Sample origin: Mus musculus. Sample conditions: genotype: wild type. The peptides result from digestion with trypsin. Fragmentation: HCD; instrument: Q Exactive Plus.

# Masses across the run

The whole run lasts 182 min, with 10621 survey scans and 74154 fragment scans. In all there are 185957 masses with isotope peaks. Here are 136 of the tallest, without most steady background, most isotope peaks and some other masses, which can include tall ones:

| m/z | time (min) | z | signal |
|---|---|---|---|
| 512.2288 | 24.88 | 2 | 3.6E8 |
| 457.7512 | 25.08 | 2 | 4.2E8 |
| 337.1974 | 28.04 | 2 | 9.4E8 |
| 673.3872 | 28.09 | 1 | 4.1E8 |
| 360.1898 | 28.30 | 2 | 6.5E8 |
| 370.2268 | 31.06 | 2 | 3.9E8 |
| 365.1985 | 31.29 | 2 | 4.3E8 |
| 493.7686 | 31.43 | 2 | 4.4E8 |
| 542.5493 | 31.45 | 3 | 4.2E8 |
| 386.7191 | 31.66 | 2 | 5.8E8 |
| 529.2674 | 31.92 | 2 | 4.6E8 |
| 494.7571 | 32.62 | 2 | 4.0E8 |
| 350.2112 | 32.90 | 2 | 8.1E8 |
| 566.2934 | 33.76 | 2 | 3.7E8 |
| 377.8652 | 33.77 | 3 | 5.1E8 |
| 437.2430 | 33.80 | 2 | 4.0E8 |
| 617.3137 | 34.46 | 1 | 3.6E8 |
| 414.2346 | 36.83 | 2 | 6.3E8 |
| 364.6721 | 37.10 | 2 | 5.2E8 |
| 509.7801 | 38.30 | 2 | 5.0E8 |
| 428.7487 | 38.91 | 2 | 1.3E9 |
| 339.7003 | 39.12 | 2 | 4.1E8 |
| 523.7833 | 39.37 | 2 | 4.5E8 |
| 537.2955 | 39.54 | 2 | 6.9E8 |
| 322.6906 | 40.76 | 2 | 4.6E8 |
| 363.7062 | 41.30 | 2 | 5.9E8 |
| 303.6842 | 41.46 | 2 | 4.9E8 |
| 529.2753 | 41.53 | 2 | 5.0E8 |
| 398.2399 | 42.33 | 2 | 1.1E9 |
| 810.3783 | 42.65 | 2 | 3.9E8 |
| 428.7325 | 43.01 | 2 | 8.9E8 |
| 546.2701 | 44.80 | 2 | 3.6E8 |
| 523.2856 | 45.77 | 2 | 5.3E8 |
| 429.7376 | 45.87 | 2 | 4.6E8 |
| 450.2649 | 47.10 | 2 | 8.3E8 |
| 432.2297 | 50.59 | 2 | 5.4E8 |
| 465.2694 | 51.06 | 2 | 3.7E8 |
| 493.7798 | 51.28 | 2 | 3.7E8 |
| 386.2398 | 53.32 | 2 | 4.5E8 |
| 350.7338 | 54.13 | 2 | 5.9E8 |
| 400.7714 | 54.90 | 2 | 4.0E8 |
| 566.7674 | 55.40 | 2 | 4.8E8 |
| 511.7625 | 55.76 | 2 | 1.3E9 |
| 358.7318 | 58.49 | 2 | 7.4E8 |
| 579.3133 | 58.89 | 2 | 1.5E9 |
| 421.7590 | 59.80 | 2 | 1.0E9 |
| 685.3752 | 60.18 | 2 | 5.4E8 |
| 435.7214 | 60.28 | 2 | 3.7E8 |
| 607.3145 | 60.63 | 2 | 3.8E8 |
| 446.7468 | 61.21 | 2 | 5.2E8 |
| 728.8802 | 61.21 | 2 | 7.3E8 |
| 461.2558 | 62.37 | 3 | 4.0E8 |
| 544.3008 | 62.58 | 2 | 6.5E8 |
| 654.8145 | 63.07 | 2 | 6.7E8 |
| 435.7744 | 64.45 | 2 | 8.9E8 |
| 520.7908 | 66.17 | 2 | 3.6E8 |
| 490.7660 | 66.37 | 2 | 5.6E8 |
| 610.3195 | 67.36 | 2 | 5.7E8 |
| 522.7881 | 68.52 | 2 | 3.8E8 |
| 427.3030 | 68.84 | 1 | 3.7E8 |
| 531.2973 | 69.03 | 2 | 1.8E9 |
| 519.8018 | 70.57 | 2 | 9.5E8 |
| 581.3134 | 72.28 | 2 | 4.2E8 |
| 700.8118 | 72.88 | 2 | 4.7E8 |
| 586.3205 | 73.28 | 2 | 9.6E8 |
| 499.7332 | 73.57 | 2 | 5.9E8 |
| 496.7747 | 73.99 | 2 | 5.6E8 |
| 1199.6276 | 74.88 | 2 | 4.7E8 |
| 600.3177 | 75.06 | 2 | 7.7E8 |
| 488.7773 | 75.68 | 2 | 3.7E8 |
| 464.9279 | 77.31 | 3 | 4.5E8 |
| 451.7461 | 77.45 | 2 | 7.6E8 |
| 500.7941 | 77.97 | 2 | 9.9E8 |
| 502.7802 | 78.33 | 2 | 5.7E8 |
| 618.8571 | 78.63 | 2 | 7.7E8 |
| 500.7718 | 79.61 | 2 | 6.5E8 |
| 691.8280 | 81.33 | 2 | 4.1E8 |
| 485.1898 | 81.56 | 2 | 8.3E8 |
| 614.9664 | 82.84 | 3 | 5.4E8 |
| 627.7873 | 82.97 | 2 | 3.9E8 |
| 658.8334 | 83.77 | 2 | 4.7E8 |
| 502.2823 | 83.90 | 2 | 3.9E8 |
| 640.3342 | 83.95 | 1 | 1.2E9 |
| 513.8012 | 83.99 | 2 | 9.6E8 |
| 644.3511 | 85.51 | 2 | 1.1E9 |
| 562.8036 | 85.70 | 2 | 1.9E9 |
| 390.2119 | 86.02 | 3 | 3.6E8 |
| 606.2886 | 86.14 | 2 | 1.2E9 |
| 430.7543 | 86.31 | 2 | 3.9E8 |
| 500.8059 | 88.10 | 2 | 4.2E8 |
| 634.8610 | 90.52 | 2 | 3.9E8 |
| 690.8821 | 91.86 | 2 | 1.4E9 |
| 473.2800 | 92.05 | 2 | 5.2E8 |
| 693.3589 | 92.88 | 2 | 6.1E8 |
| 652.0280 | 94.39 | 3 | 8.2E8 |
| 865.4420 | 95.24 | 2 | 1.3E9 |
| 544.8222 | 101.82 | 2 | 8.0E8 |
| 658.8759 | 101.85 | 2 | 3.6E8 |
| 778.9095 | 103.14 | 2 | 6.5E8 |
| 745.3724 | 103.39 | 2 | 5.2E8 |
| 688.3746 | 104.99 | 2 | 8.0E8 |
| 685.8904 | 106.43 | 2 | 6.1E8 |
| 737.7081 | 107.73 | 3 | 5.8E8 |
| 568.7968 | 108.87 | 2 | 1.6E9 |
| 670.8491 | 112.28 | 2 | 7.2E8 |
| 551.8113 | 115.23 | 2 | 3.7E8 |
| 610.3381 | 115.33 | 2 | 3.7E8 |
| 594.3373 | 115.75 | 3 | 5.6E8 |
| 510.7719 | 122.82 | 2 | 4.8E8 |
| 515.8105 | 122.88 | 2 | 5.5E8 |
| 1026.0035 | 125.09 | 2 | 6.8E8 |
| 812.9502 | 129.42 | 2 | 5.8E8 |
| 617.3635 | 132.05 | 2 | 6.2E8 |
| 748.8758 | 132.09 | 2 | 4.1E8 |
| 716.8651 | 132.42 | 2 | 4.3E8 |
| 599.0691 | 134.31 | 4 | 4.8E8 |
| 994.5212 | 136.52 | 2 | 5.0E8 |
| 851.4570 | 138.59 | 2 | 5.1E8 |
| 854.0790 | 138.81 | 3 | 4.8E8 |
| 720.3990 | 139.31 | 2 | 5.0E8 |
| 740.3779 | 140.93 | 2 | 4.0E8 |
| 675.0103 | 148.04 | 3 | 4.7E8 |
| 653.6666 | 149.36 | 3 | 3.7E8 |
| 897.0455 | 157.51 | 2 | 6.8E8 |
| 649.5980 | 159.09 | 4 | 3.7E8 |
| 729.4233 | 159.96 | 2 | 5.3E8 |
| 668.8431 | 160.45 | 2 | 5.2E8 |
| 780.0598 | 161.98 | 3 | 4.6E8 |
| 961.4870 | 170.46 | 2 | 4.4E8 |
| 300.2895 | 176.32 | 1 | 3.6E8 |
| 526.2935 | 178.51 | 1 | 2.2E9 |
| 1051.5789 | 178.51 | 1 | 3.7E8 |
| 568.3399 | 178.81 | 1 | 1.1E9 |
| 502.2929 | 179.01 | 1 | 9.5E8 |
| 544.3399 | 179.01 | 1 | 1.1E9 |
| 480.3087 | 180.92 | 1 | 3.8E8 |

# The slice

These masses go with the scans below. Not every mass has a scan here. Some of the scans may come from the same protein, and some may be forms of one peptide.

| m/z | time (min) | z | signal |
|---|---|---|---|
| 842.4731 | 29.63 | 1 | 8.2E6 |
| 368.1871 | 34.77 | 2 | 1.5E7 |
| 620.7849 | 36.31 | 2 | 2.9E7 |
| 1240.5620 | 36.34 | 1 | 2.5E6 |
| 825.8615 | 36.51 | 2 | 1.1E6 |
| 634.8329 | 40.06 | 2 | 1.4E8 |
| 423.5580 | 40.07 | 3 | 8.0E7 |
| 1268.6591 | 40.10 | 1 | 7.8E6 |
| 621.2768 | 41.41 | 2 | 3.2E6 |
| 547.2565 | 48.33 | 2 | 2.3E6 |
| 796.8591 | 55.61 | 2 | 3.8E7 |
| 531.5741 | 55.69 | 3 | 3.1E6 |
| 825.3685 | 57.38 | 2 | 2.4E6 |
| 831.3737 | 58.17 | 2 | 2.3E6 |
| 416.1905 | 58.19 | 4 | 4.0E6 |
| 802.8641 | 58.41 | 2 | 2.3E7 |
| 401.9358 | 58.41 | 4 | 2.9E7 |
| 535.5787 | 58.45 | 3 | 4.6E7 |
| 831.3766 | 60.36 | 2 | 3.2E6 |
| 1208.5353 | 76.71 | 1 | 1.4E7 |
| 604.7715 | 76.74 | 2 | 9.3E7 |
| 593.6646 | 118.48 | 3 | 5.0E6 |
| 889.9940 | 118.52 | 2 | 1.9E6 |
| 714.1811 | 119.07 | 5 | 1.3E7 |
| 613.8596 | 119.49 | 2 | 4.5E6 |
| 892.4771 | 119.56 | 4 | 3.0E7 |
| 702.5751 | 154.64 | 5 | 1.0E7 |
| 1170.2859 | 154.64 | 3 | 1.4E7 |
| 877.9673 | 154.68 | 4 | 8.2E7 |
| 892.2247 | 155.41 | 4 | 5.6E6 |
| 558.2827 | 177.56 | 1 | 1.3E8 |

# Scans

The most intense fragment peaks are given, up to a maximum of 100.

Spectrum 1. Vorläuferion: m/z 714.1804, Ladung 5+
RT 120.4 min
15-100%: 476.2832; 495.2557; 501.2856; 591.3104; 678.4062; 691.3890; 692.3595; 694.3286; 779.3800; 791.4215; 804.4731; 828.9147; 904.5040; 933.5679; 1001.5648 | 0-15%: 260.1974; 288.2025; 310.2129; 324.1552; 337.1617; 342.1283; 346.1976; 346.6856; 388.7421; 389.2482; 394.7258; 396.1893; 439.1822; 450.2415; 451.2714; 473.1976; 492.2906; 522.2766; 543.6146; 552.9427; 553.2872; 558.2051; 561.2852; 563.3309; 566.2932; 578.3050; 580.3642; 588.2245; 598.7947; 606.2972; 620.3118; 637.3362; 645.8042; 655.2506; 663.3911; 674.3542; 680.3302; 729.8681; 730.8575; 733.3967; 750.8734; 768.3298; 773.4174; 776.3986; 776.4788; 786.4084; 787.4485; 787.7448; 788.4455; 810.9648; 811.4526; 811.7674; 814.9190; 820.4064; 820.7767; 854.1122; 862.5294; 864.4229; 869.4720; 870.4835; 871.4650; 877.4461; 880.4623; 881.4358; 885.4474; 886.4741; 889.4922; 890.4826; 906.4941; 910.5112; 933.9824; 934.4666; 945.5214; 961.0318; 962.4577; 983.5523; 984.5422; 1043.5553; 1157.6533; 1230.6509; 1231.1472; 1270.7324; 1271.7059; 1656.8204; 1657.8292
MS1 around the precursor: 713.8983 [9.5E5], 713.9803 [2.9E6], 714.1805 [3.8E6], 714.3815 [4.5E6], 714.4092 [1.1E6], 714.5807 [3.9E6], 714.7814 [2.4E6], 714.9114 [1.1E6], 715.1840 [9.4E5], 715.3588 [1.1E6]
Possible sequences: unidentified

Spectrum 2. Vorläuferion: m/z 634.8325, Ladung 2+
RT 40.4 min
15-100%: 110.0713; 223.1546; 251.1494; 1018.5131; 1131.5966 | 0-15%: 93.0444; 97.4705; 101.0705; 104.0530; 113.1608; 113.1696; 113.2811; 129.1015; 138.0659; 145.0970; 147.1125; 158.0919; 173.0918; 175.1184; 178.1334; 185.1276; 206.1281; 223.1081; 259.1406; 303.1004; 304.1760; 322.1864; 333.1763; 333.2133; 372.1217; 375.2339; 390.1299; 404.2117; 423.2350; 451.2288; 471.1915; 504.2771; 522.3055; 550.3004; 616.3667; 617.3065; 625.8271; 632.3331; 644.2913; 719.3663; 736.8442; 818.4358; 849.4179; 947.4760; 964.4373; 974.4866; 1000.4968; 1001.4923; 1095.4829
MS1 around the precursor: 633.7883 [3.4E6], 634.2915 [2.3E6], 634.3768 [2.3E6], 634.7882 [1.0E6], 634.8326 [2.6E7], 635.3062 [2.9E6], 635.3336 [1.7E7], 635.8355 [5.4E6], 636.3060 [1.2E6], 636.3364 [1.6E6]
Possible sequences: {"HIAEVSQEVTR": "99%"}
Explained peaks: 101.0705 (immonium Q) | 110.0713 (immonium H) | 158.0919 (y1-NH3) | 175.1184 (y1) | 185.1276 (internal IA) | 223.1546 (a2) | 251.1494 (b2) | 259.1406 (y2-NH3) | 304.1760 (b3-H2O) | 322.1864 (b3) | 375.2339 (y3) | 423.2350 (a4) | 451.2288 (b4) | 504.2771 (y4) | 522.3055 (a5) | 550.3004 (b5) | 625.8271 (parent-H2O++) | 632.3331 (y5) | 719.3663 (y6) | 818.4358 (y7) | 947.4760 (y8) | 1000.4968 (y9-H2O) | 1001.4923 (y9-NH3) | 1018.5131 (y9) | 1131.5966 (y10)

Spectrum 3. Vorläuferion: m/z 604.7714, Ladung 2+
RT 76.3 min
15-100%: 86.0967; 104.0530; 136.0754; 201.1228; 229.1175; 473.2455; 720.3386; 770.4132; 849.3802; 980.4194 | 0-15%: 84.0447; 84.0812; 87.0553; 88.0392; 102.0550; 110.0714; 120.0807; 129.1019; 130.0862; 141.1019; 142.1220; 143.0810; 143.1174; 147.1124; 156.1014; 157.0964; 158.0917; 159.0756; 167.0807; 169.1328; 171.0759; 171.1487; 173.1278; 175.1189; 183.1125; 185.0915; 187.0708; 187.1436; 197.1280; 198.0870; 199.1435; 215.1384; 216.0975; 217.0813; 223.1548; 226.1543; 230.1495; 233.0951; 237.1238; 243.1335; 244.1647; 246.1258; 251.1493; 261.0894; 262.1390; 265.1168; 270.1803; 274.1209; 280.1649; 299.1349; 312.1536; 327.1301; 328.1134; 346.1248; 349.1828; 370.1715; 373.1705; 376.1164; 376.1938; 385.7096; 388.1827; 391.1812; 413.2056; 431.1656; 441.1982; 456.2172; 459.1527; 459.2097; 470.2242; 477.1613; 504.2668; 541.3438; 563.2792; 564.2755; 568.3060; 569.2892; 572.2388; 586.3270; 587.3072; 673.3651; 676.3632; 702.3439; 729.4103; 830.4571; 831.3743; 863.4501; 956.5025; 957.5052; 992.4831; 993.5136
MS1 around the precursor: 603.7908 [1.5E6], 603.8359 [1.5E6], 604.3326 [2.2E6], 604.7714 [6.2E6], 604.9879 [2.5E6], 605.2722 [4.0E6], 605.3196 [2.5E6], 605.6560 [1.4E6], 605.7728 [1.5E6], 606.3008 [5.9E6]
Possible sequences: {"DIMEDTIEDK": "99%"}
Explained peaks: 84.0447 (immonium E-H2O) | 84.0812 (immonium K-NH3) | 86.0967 (immonium L/I) | 88.0392 (a1) | 102.0550 (immonium E) | 104.0530 (immonium M) | 129.1019 (y1-H2O) | 130.0862 (y1-NH3) | 147.1124 (y1) | 187.1436 (internal TI-CO) | 197.1280 (internal TI-H2O) | 201.1228 (a2) | 215.1384 (internal TI) | 217.0813 (internal DT) | 229.1175 (b2) | 233.0951 (internal ME-CO) | 243.1335 (internal IE) | 261.0894 (internal ME) | 262.1390 (y2) | 328.1134 (internal EDT-H2O) | 346.1248 (internal EDT) | 373.1705 (y3-H2O) | 376.1164 (internal MED) | 391.1812 (y3) | 459.2097 (internal EDTI) | 477.1613 (internal MEDT) | 504.2668 (y4) | 587.3072 (y5-H2O) | 720.3386 (y6) | 831.3743 (y7-H2O) | 849.3802 (y7) | 980.4194 (y8)

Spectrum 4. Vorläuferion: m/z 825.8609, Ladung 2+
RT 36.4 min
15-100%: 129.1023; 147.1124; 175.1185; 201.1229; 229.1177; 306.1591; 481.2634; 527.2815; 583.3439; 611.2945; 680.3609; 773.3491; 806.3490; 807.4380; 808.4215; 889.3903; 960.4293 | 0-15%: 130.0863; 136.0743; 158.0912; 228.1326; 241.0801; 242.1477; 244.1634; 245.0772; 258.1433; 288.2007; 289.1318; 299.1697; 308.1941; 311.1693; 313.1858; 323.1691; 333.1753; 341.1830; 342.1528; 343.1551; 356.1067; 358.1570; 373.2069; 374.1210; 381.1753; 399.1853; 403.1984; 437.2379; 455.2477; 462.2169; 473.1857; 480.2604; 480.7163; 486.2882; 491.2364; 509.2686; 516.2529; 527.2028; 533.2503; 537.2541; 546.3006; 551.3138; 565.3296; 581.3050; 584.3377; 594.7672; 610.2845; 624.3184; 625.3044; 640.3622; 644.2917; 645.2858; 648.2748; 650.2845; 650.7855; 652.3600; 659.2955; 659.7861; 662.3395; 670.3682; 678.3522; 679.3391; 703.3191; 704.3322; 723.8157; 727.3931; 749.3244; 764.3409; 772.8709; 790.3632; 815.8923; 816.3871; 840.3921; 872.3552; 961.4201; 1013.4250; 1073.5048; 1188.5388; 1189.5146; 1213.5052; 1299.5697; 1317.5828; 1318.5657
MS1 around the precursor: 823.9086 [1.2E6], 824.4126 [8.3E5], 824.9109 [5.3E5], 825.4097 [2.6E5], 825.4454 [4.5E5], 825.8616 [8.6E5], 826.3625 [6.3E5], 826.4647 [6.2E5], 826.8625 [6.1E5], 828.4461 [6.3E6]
Possible sequences: {"[Acetyl]-VEQDLAM[Oxidation]GTDAEGEK": "25%"}
Explained peaks: 129.1023 (y1-H2O) | 130.0863 (y1-NH3) | 147.1124 (y1) | 258.1433 (y2-H2O) | 333.1753 (y3) | 381.1753 (b3-H2O) | 399.1853 (b3) | 462.2169 (y4) | 533.2503 (y5) | 648.2748 (y6) | 749.3244 (y7) | 806.3490 (y8) | 889.3903 (y9-CH4SO) | 1073.5048 (y11-CH4SO) | 1188.5388 (y12-CH4SO) | 1189.5146 (b11) | 1318.5657 (b12)

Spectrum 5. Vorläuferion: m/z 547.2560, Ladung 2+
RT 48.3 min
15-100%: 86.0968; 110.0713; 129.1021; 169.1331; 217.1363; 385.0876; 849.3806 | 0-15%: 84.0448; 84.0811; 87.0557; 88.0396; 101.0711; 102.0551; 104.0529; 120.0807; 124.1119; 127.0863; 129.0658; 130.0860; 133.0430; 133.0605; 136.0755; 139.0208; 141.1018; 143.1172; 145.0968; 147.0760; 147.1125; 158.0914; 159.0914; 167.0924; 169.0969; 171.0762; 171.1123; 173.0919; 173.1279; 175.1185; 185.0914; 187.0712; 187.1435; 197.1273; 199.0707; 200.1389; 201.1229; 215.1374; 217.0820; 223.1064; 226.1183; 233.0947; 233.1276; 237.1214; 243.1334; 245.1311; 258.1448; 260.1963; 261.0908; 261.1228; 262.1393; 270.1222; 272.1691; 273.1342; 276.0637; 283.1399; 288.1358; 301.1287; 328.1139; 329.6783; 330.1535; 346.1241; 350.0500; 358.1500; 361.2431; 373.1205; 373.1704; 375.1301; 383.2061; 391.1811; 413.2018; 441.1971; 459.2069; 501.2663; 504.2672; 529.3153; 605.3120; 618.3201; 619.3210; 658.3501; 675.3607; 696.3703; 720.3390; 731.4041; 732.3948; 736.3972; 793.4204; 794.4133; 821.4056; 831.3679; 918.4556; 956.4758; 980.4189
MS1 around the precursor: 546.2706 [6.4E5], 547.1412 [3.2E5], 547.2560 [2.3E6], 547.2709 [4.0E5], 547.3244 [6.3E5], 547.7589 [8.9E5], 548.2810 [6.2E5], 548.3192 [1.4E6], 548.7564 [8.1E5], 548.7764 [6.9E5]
Relative to scan 3, this peptide measures about 115.03 Da lighter. Shared peaks include that scan's y1, y2, y3, y4, y6, y7 and y8.
Possible sequences: {"IMEDTIEDK": "99%"}
Explained peaks: 84.0448 (immonium E-H2O) | 84.0811 (immonium K-NH3) | 86.0968 (immonium L/I) | 88.0396 (immonium D) | 102.0551 (immonium E) | 104.0529 (immonium M) | 129.1021 (y1-H2O) | 130.0860 (y1-NH3) | 147.1125 (y1) | 217.1363 (a2) | 245.1311 (b2) | 262.1393 (y2) | 328.1139 (internal EDT-H2O) | 346.1241 (internal EDT) | 373.1704 (y3-H2O) | 391.1811 (y3) | 459.2069 (internal EDTI) | 504.2672 (y4) | 605.3120 (y5) | 720.3390 (y6) | 831.3679 (y7-H2O) | 849.3806 (y7) | 980.4189 (y8)

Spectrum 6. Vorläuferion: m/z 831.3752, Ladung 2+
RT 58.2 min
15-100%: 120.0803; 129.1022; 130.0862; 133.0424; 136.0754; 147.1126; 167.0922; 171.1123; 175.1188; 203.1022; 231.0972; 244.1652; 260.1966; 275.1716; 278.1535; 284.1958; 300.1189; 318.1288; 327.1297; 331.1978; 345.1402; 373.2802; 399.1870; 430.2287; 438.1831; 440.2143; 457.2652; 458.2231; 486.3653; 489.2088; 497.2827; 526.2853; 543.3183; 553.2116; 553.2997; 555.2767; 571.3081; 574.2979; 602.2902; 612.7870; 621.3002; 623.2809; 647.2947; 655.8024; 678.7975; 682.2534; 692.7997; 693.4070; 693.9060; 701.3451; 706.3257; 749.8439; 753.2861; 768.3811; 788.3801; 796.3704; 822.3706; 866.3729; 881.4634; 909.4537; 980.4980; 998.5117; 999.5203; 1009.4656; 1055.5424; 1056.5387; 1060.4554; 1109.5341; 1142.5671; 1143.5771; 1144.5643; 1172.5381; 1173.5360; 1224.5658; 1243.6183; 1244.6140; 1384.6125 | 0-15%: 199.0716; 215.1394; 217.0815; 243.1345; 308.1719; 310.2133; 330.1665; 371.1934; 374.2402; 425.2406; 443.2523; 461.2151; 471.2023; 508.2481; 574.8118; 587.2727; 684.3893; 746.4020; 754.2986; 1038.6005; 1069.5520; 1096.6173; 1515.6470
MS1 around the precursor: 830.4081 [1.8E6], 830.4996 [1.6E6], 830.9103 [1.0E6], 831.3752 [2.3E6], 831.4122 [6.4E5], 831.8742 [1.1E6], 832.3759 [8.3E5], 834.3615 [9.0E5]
Possible sequences: {"YSTHLH[Carbamidomethyl]LAEDC[Carbamidomethyl]MK": "90%"}
Explained peaks: 129.1022 (y1-H2O) | 130.0862 (y1-NH3) | 133.0424 (immonium C(cam)) | 136.0754 (immonium Y) | 147.1126 (y1) | 278.1535 (y2) | 438.1831 (y3) | 461.2151 (a4) | 471.2023 (b4-H2O) | 489.2088 (b4) | 508.2481 (internal H[Carbamidomethyl]LAE) | 553.2116 (y4) | 555.2767 (b9++) | 574.2979 (a5) | 587.2727 (y9++) | 602.2902 (b5) | 612.7870 (b10++) | 647.2947 (y10-NH3++) | 655.8024 (y10++) | 682.2534 (y5) | 692.7997 (b11++) | 706.3257 (y11++) | 749.8439 (y12++) | 753.2861 (y6) | 768.3811 (a6) | 796.3704 (b6) | 822.3706 (parent-H2O++) | 866.3729 (y7) | 881.4634 (a7) | 909.4537 (b7) | 980.4980 (b8) | 1060.4554 (y8) | 1109.5341 (b9) | 1173.5360 (y9) | 1224.5658 (b10) | 1515.6470 (b12)

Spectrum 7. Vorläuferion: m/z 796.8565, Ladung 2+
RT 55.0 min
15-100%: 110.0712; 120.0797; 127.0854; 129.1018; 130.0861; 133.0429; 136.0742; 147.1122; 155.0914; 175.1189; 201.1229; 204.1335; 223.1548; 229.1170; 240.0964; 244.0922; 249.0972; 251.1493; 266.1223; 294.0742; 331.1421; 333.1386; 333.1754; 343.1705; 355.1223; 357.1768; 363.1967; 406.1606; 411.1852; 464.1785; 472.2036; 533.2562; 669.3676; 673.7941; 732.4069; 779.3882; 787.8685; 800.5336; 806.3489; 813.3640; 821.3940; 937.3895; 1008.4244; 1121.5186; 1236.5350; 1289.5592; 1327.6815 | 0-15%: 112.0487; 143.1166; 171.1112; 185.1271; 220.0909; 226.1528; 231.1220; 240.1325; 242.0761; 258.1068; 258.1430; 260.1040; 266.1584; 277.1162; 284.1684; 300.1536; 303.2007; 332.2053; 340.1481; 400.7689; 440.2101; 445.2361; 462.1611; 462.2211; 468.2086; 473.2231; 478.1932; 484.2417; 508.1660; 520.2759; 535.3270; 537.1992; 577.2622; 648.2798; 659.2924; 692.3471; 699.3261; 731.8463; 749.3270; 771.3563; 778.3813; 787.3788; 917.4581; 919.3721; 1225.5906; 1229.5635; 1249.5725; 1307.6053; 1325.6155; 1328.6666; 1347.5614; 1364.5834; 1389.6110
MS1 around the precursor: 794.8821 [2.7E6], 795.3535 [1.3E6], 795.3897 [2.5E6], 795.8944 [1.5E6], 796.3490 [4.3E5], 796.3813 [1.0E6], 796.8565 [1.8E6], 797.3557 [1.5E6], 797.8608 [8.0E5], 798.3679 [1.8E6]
Possible sequences: {"VEQDLAMGTDAEGEK": "99%"}
Explained peaks: 129.1018 (y1-H2O) | 130.0861 (y1-NH3) | 147.1122 (y1) | 201.1229 (a2) | 229.1170 (b2) | 240.0964 (internal AEG-H2O) | 258.1068 (internal AEG) | 258.1430 (y2-H2O) | 260.1040 (internal AMG) | 300.1536 (internal DLA) | 333.1754 (y3) | 340.1481 (b3-NH3) | 357.1768 (b3) | 462.2211 (y4) | 472.2036 (b4) | 533.2562 (y5) | 648.2798 (y6) | 673.7941 (y13-H2O++) | 749.3270 (y7) | 806.3489 (y8) | 919.3721 (y9-H2O) | 937.3895 (y9) | 1008.4244 (y10) | 1121.5186 (y11) | 1236.5350 (y12) | 1347.5614 (y13-NH3) | 1364.5834 (y13)

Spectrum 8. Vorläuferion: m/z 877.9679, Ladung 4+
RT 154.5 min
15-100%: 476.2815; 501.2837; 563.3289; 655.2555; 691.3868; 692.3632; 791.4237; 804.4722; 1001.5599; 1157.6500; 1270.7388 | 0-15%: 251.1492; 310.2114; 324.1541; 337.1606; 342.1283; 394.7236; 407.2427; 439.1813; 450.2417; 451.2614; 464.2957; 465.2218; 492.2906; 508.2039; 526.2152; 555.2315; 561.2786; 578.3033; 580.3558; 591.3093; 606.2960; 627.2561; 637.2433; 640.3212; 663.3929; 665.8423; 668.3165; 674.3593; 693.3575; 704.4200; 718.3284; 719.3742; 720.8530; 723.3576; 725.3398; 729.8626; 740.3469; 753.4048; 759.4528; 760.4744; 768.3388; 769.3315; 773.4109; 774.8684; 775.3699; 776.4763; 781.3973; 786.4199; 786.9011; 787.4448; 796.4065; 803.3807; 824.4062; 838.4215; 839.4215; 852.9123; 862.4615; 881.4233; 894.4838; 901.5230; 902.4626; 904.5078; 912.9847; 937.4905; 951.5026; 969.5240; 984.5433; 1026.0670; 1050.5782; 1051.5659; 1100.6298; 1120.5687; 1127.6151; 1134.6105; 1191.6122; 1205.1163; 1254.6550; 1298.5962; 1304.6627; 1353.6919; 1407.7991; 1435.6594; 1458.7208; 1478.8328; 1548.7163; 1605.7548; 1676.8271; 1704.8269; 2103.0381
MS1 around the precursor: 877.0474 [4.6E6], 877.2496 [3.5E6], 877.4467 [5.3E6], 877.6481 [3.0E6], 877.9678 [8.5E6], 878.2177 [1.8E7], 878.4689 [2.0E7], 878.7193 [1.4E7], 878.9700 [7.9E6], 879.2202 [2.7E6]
Possible sequences: {"LIQHAQIPPEDSEIITNMAHLGVPIVTDSTLR": "99%"}
Explained peaks: 251.1492 (internal HL) | 310.2114 (internal VPI) | 324.1541 (internal PPE) | 337.1606 (internal QHA) | 342.1283 (internal PED) | 439.1813 (internal PPED) | 450.2417 (internal IQHA) | 451.2614 (b8++) | 464.2957 (a4) | 465.2218 (internal QHAQ) | 476.2815 (y4) | 492.2906 (b4) | 501.2837 (y9++) | 526.2152 (internal PPEDS) | 563.3289 (b5) | 591.3093 (y5) | 655.2555 (internal PPEDSE) | 663.3929 (a6) | 674.3593 (b6-NH3) | 691.3868 (b6) | 692.3632 (y6) | 720.8530 (b13-H2O++) | 729.8626 (b13++) | 773.4109 (y7-H2O) | 776.4763 (a7) | 787.4448 (b7-NH3) | 791.4237 (y7) | 804.4722 (b7) | 862.4615 (y16++) | 901.5230 (b8) | 902.4626 (y25+++) | 904.5078 (y8) | 912.9847 (y17++) | 969.5240 (y18++) | 984.5433 (y9-NH3) | 1001.5599 (y9) | 1026.0670 (y19++) | 1100.6298 (y10) | 1127.6151 (b10) | 1157.6500 (y11) | 1191.6122 (y22++) | 1205.1163 (b22++) | 1254.6550 (b23++) | 1270.7388 (y12) | 1304.6627 (y24++) | 1407.7991 (y13) | 1458.7208 (b13) | 1478.8328 (y14)

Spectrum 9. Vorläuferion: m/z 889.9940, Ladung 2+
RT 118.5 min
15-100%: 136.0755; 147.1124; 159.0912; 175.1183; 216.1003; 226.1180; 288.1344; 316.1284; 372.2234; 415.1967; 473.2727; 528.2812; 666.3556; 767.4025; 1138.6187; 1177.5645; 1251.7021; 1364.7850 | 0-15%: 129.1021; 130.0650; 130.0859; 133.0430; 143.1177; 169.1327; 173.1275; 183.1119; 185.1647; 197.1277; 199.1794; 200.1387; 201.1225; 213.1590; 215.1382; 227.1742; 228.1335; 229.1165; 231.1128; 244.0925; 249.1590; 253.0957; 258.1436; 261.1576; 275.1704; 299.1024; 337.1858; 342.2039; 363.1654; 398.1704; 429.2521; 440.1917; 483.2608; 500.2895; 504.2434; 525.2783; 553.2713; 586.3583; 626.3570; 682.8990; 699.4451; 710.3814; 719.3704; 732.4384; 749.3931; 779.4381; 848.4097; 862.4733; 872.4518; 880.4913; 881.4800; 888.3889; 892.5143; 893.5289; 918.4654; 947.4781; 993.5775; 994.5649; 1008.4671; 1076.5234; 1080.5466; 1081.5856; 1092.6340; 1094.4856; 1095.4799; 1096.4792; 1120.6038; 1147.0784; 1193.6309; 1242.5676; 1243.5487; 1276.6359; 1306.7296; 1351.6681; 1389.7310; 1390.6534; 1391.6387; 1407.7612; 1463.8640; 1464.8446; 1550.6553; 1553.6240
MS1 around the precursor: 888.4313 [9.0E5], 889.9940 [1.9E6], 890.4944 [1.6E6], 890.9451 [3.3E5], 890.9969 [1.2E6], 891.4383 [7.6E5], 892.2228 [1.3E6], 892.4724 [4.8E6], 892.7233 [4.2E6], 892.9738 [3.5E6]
Possible sequences: {"WEVLIGSTH[Carbamidomethyl]ILTPQK": "90%"}
Explained peaks: 129.1021 (y1-H2O) | 130.0859 (y1-NH3) | 147.1124 (y1) | 159.0912 (immonium W) | 185.1647 (internal VL-CO) | 197.1277 (internal LT-H2O) | 199.1794 (internal LI-CO) | 201.1225 (internal EV-CO) | 213.1590 (internal VL) | 215.1382 (internal LT) | 226.1180 (internal PQ) | 227.1742 (internal LI) | 229.1165 (internal EV) | 258.1436 (y2-NH3) | 275.1704 (y2) | 288.1344 (a2) | 316.1284 (b2) | 342.2039 (internal EVL) | 372.2234 (y3) | 415.1967 (b3) | 440.1917 (internal GSTH[Carbamidomethyl]) | 473.2727 (y4) | 500.2895 (a4) | 528.2812 (b4) | 586.3583 (y5) | 626.3570 (y11++) | 682.8990 (y12++) | 699.4451 (y6) | 732.4384 (y13++) | 767.4025 (b7-H2O) | 881.4800 (parent-NH3++) | 893.5289 (y7) | 994.5649 (y8) | 1080.5466 (b9) | 1081.5856 (y9) | 1120.6038 (y10-H2O) | 1138.6187 (y10) | 1193.6309 (b10) | 1251.7021 (y11) | 1306.7296 (b11) | 1364.7850 (y12) | 1407.7612 (b12) | 1463.8640 (y13)

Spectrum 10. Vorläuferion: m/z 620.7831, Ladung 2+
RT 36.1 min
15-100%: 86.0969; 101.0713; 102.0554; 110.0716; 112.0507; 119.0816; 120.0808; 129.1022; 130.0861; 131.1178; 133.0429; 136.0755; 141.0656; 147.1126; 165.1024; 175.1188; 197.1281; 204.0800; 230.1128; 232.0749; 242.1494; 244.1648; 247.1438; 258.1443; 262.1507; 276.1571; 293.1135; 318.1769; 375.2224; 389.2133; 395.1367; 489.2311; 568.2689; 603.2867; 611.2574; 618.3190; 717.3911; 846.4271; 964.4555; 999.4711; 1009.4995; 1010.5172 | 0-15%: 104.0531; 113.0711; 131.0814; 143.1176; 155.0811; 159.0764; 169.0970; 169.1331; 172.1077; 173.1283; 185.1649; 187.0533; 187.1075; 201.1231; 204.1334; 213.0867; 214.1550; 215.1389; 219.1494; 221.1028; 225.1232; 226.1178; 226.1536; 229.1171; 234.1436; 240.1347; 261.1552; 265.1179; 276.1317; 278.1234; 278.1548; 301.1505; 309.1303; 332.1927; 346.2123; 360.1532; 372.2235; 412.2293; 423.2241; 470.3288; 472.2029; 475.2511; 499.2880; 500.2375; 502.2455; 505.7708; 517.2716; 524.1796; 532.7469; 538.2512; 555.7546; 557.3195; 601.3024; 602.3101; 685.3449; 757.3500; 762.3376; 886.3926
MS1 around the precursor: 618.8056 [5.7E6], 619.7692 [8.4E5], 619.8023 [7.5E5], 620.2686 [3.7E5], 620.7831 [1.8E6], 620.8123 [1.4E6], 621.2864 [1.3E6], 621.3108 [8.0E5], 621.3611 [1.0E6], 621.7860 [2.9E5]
Possible sequences: {"C[Carbamidomethyl]AYEVTQANGK": "99%"}
Explained peaks: 101.0713 (immonium Q) | 102.0554 (immonium E) | 129.1022 (y1-H2O) | 130.0861 (y1-NH3) | 133.0429 (a1) | 136.0755 (immonium Y) | 147.1126 (y1) | 187.1075 (y2-NH3) | 204.0800 (a2) | 204.1334 (y2) | 232.0749 (b2) | 301.1505 (y3-NH3) | 318.1769 (y3) | 389.2133 (y4) | 395.1367 (b3) | 517.2716 (y5) | 524.1796 (b4) | 618.3190 (y6) | 717.3911 (y7) | 846.4271 (y8) | 1009.4995 (y9)
Probable co-eluting peptide: LQLEETDHQK [z=2] - 242.1494 (b2) | 412.2293 (y3) | 757.3500 (y6) | 886.3926 (y7) | 999.4711 (y8)

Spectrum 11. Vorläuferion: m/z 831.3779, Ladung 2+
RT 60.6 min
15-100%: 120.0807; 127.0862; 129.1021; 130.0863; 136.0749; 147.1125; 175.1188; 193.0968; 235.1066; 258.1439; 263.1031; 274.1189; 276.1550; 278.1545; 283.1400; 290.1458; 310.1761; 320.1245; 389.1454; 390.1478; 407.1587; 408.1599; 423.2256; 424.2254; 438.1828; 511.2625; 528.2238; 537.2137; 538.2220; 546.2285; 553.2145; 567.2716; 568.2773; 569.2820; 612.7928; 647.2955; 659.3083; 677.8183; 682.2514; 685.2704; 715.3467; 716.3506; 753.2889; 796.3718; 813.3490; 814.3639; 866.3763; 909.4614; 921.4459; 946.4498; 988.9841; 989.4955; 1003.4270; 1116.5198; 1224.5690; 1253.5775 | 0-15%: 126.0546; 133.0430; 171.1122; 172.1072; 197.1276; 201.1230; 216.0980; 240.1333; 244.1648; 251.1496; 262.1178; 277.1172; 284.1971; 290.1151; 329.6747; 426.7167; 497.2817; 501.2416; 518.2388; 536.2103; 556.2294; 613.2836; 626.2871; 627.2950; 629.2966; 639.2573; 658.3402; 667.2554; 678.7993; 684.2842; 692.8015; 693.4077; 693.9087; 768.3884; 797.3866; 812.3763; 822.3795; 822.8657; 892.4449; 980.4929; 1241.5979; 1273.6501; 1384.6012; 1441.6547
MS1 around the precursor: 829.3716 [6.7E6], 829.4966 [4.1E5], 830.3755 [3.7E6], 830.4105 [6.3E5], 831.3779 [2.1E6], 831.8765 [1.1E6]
Same precursor as scan 6, but 2 min later. A modification may sit on another residue here, which would move the fragments between the two sites. Recurring here: that scan's b11++, y1, y2, y3, y4, y5, y6 and y7.
Possible sequences: {"[Carbamidomethyl]-YSTHLHLAEDC[Carbamidomethyl]MK": "90%"}
Explained peaks: 129.1021 (y1-H2O) | 130.0863 (y1-NH3) | 133.0430 (immonium C(cam)) | 136.0749 (immonium Y) | 147.1125 (y1) | 193.0968 (a1) | 278.1545 (y2) | 290.1151 (b2-H2O) | 438.1828 (y3) | 518.2388 (a4) | 528.2238 (b4-H2O) | 546.2285 (b4) | 553.2145 (y4) | 612.7928 (b10++) | 627.2950 (y10++) | 659.3083 (b5) | 677.8183 (y11++) | 682.2514 (y5) | 692.8015 (b11++) | 753.2889 (y6) | 796.3718 (b6) | 822.3795 (parent-H2O++) | 822.8657 (parent-NH3++) | 866.3763 (y7) | 909.4614 (b7) | 980.4929 (b8) | 1003.4270 (y8) | 1116.5198 (y9) | 1224.5690 (b10) | 1253.5775 (y10) | 1384.6012 (b11) | 1441.6547 (y12)

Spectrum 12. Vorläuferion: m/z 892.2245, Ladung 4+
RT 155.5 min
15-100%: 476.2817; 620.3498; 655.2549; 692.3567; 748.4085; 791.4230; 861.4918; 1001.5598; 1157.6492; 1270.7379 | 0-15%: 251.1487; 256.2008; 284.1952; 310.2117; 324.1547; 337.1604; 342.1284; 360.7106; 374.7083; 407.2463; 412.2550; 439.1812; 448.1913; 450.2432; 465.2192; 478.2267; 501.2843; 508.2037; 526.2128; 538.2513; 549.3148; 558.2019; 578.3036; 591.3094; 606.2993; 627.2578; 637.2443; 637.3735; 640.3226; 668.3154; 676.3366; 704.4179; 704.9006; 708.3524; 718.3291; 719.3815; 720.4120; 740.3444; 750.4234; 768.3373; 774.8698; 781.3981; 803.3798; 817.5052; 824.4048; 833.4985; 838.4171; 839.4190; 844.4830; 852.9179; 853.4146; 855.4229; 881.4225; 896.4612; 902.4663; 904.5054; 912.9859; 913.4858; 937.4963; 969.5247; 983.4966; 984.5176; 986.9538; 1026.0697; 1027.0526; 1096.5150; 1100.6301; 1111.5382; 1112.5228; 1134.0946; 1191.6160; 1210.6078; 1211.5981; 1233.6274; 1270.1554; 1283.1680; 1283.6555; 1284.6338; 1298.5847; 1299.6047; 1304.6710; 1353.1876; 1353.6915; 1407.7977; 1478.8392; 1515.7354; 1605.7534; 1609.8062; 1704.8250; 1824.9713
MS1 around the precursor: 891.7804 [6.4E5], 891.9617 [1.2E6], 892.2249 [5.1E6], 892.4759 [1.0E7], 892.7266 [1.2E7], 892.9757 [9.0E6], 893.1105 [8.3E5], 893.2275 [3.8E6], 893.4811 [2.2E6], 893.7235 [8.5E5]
Against scan 8, the neutral mass is about 57.03 Da heavier. The peaks in common include scan 8's y13, y14, y17++, y18++, y19++, y22++, y24++ and y25+++. Shifted by that mass: scan 8's b4 to 549.3148, b5 to 620.3498, b6 to 748.4085, b7 to 861.4918, b13 to 1515.7354.
Possible sequences: {"[Carbamidomethyl]-LIQHAQIPPEDSEIITNMAHLGVPIVTDSTLR": "70%"}
Explained peaks: 251.1487 (internal HL) | 256.2008 (a2) | 284.1952 (b2) | 310.2117 (internal VPI) | 324.1547 (internal PPE) | 337.1604 (internal QHA) | 342.1284 (internal PED) | 374.7083 (b6++) | 412.2550 (b3) | 439.1812 (internal PPED) | 450.2432 (internal IQHA) | 465.2192 (internal QHAQ) | 476.2817 (y4) | 501.2843 (y9++) | 526.2128 (internal PPEDS) | 549.3148 (b4) | 558.2019 (internal PEDSE) | 591.3094 (y5) | 620.3498 (b5) | 655.2549 (internal PPEDSE) | 692.3567 (y6) | 720.4120 (a6) | 748.4085 (b6) | 791.4230 (y7) | 833.4985 (a7) | 861.4918 (b7) | 902.4663 (y25+++) | 904.5054 (y8) | 912.9859 (y17++) | 913.4858 (y17++ 13C) | 969.5247 (y18++) | 1001.5598 (y9) | 1026.0697 (y19++) | 1100.6301 (y10) | 1134.0946 (y21++) | 1157.6492 (y11) | 1191.6160 (y22++) | 1233.6274 (b22++) | 1270.7379 (y12) | 1283.1680 (b23++) | 1304.6710 (y24++) | 1353.1876 (y25++) | 1353.6915 (y25++ 13C) | 1407.7977 (y13) | 1478.8392 (y14) | 1515.7354 (b13) | 1824.9713 (y17)

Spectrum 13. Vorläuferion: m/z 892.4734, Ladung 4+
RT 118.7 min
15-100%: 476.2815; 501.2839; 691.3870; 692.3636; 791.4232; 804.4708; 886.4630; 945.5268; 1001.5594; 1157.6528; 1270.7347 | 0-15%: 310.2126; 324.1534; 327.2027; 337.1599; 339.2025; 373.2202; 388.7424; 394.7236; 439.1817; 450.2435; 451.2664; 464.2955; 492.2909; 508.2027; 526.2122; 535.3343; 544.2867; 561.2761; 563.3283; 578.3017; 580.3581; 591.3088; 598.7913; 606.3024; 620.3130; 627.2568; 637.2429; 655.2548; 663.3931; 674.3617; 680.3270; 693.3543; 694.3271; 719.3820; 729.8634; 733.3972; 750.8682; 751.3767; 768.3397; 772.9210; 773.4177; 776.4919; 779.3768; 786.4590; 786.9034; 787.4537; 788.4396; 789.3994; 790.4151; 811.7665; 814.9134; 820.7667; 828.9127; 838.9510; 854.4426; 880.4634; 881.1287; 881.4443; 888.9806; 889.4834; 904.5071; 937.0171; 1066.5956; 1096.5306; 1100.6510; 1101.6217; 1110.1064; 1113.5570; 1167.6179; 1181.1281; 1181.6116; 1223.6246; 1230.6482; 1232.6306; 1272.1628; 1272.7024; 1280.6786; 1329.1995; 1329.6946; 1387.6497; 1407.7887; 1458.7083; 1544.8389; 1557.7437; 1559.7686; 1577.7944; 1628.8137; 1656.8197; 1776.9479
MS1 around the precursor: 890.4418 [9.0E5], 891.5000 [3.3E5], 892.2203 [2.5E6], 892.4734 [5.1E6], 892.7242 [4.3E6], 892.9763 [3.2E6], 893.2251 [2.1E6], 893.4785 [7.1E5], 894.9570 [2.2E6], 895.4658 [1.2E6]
Possible sequences: no confident match

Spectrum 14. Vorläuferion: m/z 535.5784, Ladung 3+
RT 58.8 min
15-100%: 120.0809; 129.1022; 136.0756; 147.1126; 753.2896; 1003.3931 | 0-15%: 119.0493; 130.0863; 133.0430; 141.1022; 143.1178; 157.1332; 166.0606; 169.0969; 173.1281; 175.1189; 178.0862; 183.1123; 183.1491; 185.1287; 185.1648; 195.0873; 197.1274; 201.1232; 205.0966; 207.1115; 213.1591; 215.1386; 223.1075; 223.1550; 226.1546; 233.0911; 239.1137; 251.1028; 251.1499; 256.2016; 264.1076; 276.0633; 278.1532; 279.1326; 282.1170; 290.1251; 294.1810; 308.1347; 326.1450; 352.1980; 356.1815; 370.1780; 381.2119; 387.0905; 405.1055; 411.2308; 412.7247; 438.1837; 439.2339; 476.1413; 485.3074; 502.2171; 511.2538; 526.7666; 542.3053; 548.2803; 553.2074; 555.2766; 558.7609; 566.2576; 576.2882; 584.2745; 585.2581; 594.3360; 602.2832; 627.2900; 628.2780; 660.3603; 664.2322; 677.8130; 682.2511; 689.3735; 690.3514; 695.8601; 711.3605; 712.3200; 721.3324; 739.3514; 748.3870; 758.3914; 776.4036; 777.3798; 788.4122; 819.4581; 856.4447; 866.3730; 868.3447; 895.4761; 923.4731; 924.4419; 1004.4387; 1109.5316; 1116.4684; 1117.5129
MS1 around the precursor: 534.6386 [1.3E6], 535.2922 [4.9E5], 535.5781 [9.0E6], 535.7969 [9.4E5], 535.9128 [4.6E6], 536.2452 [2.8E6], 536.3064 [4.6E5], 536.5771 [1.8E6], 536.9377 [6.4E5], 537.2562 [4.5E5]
Compared with scan 6, this peptide measures about 57.02 Da lighter. Recurring here: scan 6's y1, y2, y3, y4, y5, y6 and y7. Moved by the same mass, divided by the ion's charge: that scan's b6 to 739.3514, b8 to 923.4731, b9++ to 526.7666, b10++ to 584.2745, y9++ to 558.7609.
Possible sequences: {"YSTHLHLAEDC[Carbamidomethyl]MK": "99%"}
Explained peaks: 129.1022 (y1-H2O) | 130.0863 (y1-NH3) | 133.0430 (immonium C(cam)) | 136.0756 (immonium Y) | 147.1126 (y1) | 157.1332 (internal LA-CO) | 185.1287 (internal LA) | 223.1075 (a2) | 223.1550 (internal HL-CO) | 233.0911 (b2-H2O) | 239.1137 (internal TH) | 251.1028 (b2) | 251.1499 (internal HL) | 276.0633 (internal DC[Carbamidomethyl]) | 278.1532 (y2) | 308.1347 (internal STH-H2O) | 326.1450 (internal STH) | 352.1980 (internal THL) | 370.1780 (b6++) | 405.1055 (internal EDC[Carbamidomethyl]) | 438.1837 (y3) | 476.1413 (internal AEDC[Carbamidomethyl]) | 502.2171 (y8++) | 526.7666 (b9++) | 553.2074 (y4) | 558.7609 (y9++) | 584.2745 (b10++) | 627.2900 (y10++) | 677.8130 (y11++) | 682.2511 (y5) | 711.3605 (a6) | 712.3200 (y12-H2O++) | 721.3324 (y12++) | 739.3514 (b6) | 753.2896 (y6) | 866.3730 (y7) | 895.4761 (a8) | 923.4731 (b8)

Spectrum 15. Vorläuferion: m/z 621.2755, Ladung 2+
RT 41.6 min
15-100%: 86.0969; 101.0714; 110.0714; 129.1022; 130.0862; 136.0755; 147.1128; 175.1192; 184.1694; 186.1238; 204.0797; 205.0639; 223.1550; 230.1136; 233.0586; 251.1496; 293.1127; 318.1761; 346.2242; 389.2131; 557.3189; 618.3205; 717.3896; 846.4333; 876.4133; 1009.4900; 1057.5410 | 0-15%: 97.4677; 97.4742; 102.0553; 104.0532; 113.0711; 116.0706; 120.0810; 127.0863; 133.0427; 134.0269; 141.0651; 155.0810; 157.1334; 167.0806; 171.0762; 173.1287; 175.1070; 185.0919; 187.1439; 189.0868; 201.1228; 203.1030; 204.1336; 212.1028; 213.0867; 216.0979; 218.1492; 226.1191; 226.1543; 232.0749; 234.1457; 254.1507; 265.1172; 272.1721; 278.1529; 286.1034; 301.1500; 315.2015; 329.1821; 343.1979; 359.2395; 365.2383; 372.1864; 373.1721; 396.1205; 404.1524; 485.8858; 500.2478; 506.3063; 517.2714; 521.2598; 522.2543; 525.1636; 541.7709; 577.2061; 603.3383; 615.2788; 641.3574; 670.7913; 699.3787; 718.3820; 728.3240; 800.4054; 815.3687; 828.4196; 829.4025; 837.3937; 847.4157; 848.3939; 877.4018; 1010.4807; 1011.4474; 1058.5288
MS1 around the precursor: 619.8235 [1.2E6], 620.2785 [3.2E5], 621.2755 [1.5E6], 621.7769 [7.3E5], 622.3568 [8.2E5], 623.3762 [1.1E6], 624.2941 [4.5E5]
Possible sequences: no reliable match

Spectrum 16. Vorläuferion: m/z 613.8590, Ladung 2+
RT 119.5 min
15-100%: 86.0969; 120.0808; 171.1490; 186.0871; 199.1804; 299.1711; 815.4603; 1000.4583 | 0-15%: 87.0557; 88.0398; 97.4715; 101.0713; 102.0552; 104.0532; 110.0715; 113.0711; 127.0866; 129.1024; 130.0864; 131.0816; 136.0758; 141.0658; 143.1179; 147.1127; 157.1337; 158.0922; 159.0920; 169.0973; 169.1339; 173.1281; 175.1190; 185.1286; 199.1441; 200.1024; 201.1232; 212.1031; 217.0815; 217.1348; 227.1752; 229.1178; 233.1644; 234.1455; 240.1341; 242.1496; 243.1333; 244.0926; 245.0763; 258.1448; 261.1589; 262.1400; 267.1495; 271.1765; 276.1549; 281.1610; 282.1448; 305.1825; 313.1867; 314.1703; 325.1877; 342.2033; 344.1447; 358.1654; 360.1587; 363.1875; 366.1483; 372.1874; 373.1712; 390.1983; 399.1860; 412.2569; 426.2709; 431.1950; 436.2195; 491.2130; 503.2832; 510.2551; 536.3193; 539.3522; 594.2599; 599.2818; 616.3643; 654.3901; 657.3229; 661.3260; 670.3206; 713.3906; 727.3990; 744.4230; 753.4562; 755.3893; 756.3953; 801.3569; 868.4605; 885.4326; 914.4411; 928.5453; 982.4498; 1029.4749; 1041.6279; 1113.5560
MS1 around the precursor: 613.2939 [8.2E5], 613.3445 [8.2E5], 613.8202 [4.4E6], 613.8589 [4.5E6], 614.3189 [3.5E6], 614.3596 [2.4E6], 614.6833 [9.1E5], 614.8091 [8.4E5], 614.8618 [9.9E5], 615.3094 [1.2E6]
Possible sequences: {"NALLAQLIQDK": "99%"}
Explained peaks: 86.0969 (immonium L/I) | 87.0557 (a1) | 88.0398 (immonium D) | 101.0713 (immonium Q) | 129.1024 (y1-H2O) | 130.0864 (y1-NH3) | 147.1127 (y1) | 157.1337 (internal AL-CO) | 158.0922 (a2) | 185.1286 (internal AL) | 186.0871 (b2) | 199.1804 (internal LL-CO) | 200.1024 (internal AQ) | 227.1752 (internal LL) | 242.1496 (internal QL) | 244.0926 (internal QD) | 262.1400 (y2) | 271.1765 (a3) | 281.1610 (b3-H2O) | 282.1448 (b3-NH3) | 299.1711 (b3) | 313.1867 (internal LAQ) | 372.1874 (y3-H2O) | 373.1712 (y3-NH3) | 390.1983 (y3) | 412.2569 (b4) | 426.2709 (internal LLAQ) | 503.2832 (y4) | 616.3643 (y5) | 727.3990 (y6-NH3) | 744.4230 (y6) | 815.4603 (y7) | 928.5453 (y8) | 1041.6279 (y9)

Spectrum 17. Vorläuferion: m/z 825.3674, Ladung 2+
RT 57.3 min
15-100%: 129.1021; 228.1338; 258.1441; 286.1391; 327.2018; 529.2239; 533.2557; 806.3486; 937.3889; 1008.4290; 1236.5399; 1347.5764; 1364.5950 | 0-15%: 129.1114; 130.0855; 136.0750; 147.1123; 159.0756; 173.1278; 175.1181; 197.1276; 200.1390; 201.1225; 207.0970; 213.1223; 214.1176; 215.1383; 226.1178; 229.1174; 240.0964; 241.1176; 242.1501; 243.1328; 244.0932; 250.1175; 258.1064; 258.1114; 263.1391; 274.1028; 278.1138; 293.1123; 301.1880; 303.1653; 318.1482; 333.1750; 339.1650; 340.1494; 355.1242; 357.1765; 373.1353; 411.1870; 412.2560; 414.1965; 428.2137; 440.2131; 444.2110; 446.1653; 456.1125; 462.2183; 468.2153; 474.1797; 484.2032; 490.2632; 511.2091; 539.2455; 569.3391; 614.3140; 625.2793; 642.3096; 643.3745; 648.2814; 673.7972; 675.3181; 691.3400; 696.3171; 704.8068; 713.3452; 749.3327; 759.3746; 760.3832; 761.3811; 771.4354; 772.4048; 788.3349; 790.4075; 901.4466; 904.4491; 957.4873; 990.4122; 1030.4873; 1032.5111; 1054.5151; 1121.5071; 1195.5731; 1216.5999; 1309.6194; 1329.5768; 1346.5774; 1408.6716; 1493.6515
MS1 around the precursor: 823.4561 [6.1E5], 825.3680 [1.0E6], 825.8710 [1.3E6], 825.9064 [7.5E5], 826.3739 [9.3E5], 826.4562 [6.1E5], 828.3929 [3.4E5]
Relative to scan 7, the neutral mass is about 57.02 Da heavier. Shared peaks include scan 7's y6, y7, y8, y9, y10, y11, y12 and y13. Moved by the same mass: scan 7's b2 to 286.1391, b3 to 414.1965, b4 to 529.2239.
Possible sequences: {"[Carbamidomethyl]-VEQDLAMGTDAEGEK": "60%", "VE[Carbamidomethyl]QDLAMGTDAEGEK": "15%"}
The site of the modification is ambiguous.
Explained peaks (top candidate): 129.1021 (a1) | 130.0855 (y1-NH3) | 147.1123 (y1) | 159.0756 (internal GT) | 201.1225 (internal DL-CO) | 229.1174 (internal DL) | 240.0964 (internal EQ-H2O) | 244.0932 (internal QD) | 258.1064 (internal EQ) | 258.1441 (a2) | 274.1028 (internal GTD) | 286.1391 (b2) | 333.1750 (y3) | 355.1242 (internal EQD-H2O) | 357.1765 (internal QDL) | 373.1353 (internal EQD) | 414.1965 (b3) | 428.2137 (internal QDLA) | 444.2110 (y4-H2O) | 462.2183 (y4) | 511.2091 (b4-H2O) | 529.2239 (b4) | 533.2557 (y5) | 614.3140 (a5) | 625.2793 (b5-NH3) | 642.3096 (b5) | 648.2814 (y6) | 673.7972 (y13-H2O++) | 696.3171 (b6-NH3) | 713.3452 (b6) | 749.3327 (y7) | 788.3349 (y8-H2O) | 806.3486 (y8) | 937.3889 (y9) | 990.4122 (y10-H2O) | 1008.4290 (y10) | 1121.5071 (y11) | 1236.5399 (y12) | 1346.5774 (y13-H2O) | 1347.5764 (y13-NH3) | 1364.5950 (y13) | 1493.6515 (y14)

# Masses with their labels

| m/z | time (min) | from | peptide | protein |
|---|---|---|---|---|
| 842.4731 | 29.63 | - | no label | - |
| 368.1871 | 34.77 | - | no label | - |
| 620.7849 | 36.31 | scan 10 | C[Carbamidomethyl]AYEVTQANGK | Stxbp1 |
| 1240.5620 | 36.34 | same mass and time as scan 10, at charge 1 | C[Carbamidomethyl]AYEVTQANGK | Stxbp1 |
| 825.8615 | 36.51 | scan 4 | [Acetyl]-VEQDLAM[Oxidation]GTDAEGEK (only a guess) | Stxbp1, if the peptide is right |
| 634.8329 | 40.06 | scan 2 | HIAEVSQEVTR | Stxbp1 |
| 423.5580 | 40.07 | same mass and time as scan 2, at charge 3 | HIAEVSQEVTR | Stxbp1 |
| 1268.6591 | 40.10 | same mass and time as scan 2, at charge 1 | HIAEVSQEVTR | Stxbp1 |
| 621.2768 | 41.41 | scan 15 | no label | - |
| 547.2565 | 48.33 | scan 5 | IMEDTIEDK | Stxbp1 |
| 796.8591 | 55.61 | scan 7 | VEQDLAMGTDAEGEK | Stxbp1 |
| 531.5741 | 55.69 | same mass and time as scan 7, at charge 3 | VEQDLAMGTDAEGEK | Stxbp1 |
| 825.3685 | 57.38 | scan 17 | [Carbamidomethyl]-VEQDLAMGTDAEGEK (uncertain) | Stxbp1, if the peptide is right |
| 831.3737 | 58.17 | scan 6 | YSTHLH[Carbamidomethyl]LAEDC[Carbamidomethyl]MK | Stxbp1 |
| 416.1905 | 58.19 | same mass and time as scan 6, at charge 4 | YSTHLH[Carbamidomethyl]LAEDC[Carbamidomethyl]MK | Stxbp1 |
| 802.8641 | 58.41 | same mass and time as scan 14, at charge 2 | YSTHLHLAEDC[Carbamidomethyl]MK | Stxbp1 |
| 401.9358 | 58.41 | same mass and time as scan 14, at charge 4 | YSTHLHLAEDC[Carbamidomethyl]MK | Stxbp1 |
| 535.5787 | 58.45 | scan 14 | YSTHLHLAEDC[Carbamidomethyl]MK | Stxbp1 |
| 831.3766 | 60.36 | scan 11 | [Carbamidomethyl]-YSTHLHLAEDC[Carbamidomethyl]MK | Stxbp1 |
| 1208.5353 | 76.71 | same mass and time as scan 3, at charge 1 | DIMEDTIEDK | Stxbp1 |
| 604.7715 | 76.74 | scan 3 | DIMEDTIEDK | Stxbp1 |
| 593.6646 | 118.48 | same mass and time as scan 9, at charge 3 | WEVLIGSTH[Carbamidomethyl]ILTPQK | Stxbp1 |
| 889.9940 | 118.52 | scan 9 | WEVLIGSTH[Carbamidomethyl]ILTPQK | Stxbp1 |
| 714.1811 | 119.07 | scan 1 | no label | - |
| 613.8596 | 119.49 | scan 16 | NALLAQLIQDK | Stxbp1 |
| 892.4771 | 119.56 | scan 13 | no label | - |
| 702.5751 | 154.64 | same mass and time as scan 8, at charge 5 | LIQHAQIPPEDSEIITNMAHLGVPIVTDSTLR | Stxbp1 |
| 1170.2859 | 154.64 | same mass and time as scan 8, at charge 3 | LIQHAQIPPEDSEIITNMAHLGVPIVTDSTLR | Stxbp1 |
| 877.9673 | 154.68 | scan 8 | LIQHAQIPPEDSEIITNMAHLGVPIVTDSTLR | Stxbp1 |
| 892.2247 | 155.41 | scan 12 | [Carbamidomethyl]-LIQHAQIPPEDSEIITNMAHLGVPIVTDSTLR (uncertain) | Stxbp1, if the peptide is right |
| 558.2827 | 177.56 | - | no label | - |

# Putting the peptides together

- Scans 2, 3, 5, 6, 7, 8, 9, 10, 11, 14 and 16: 9 peptides of Syntaxin-binding protein 1 (Stxbp1, O08599). These scans cover residues 198-208, 295-305, 344-356, 368-382, 426-457, 484-493 and 552-577 of its 594 residues. Scans 4, 12 and 17 may belong here too.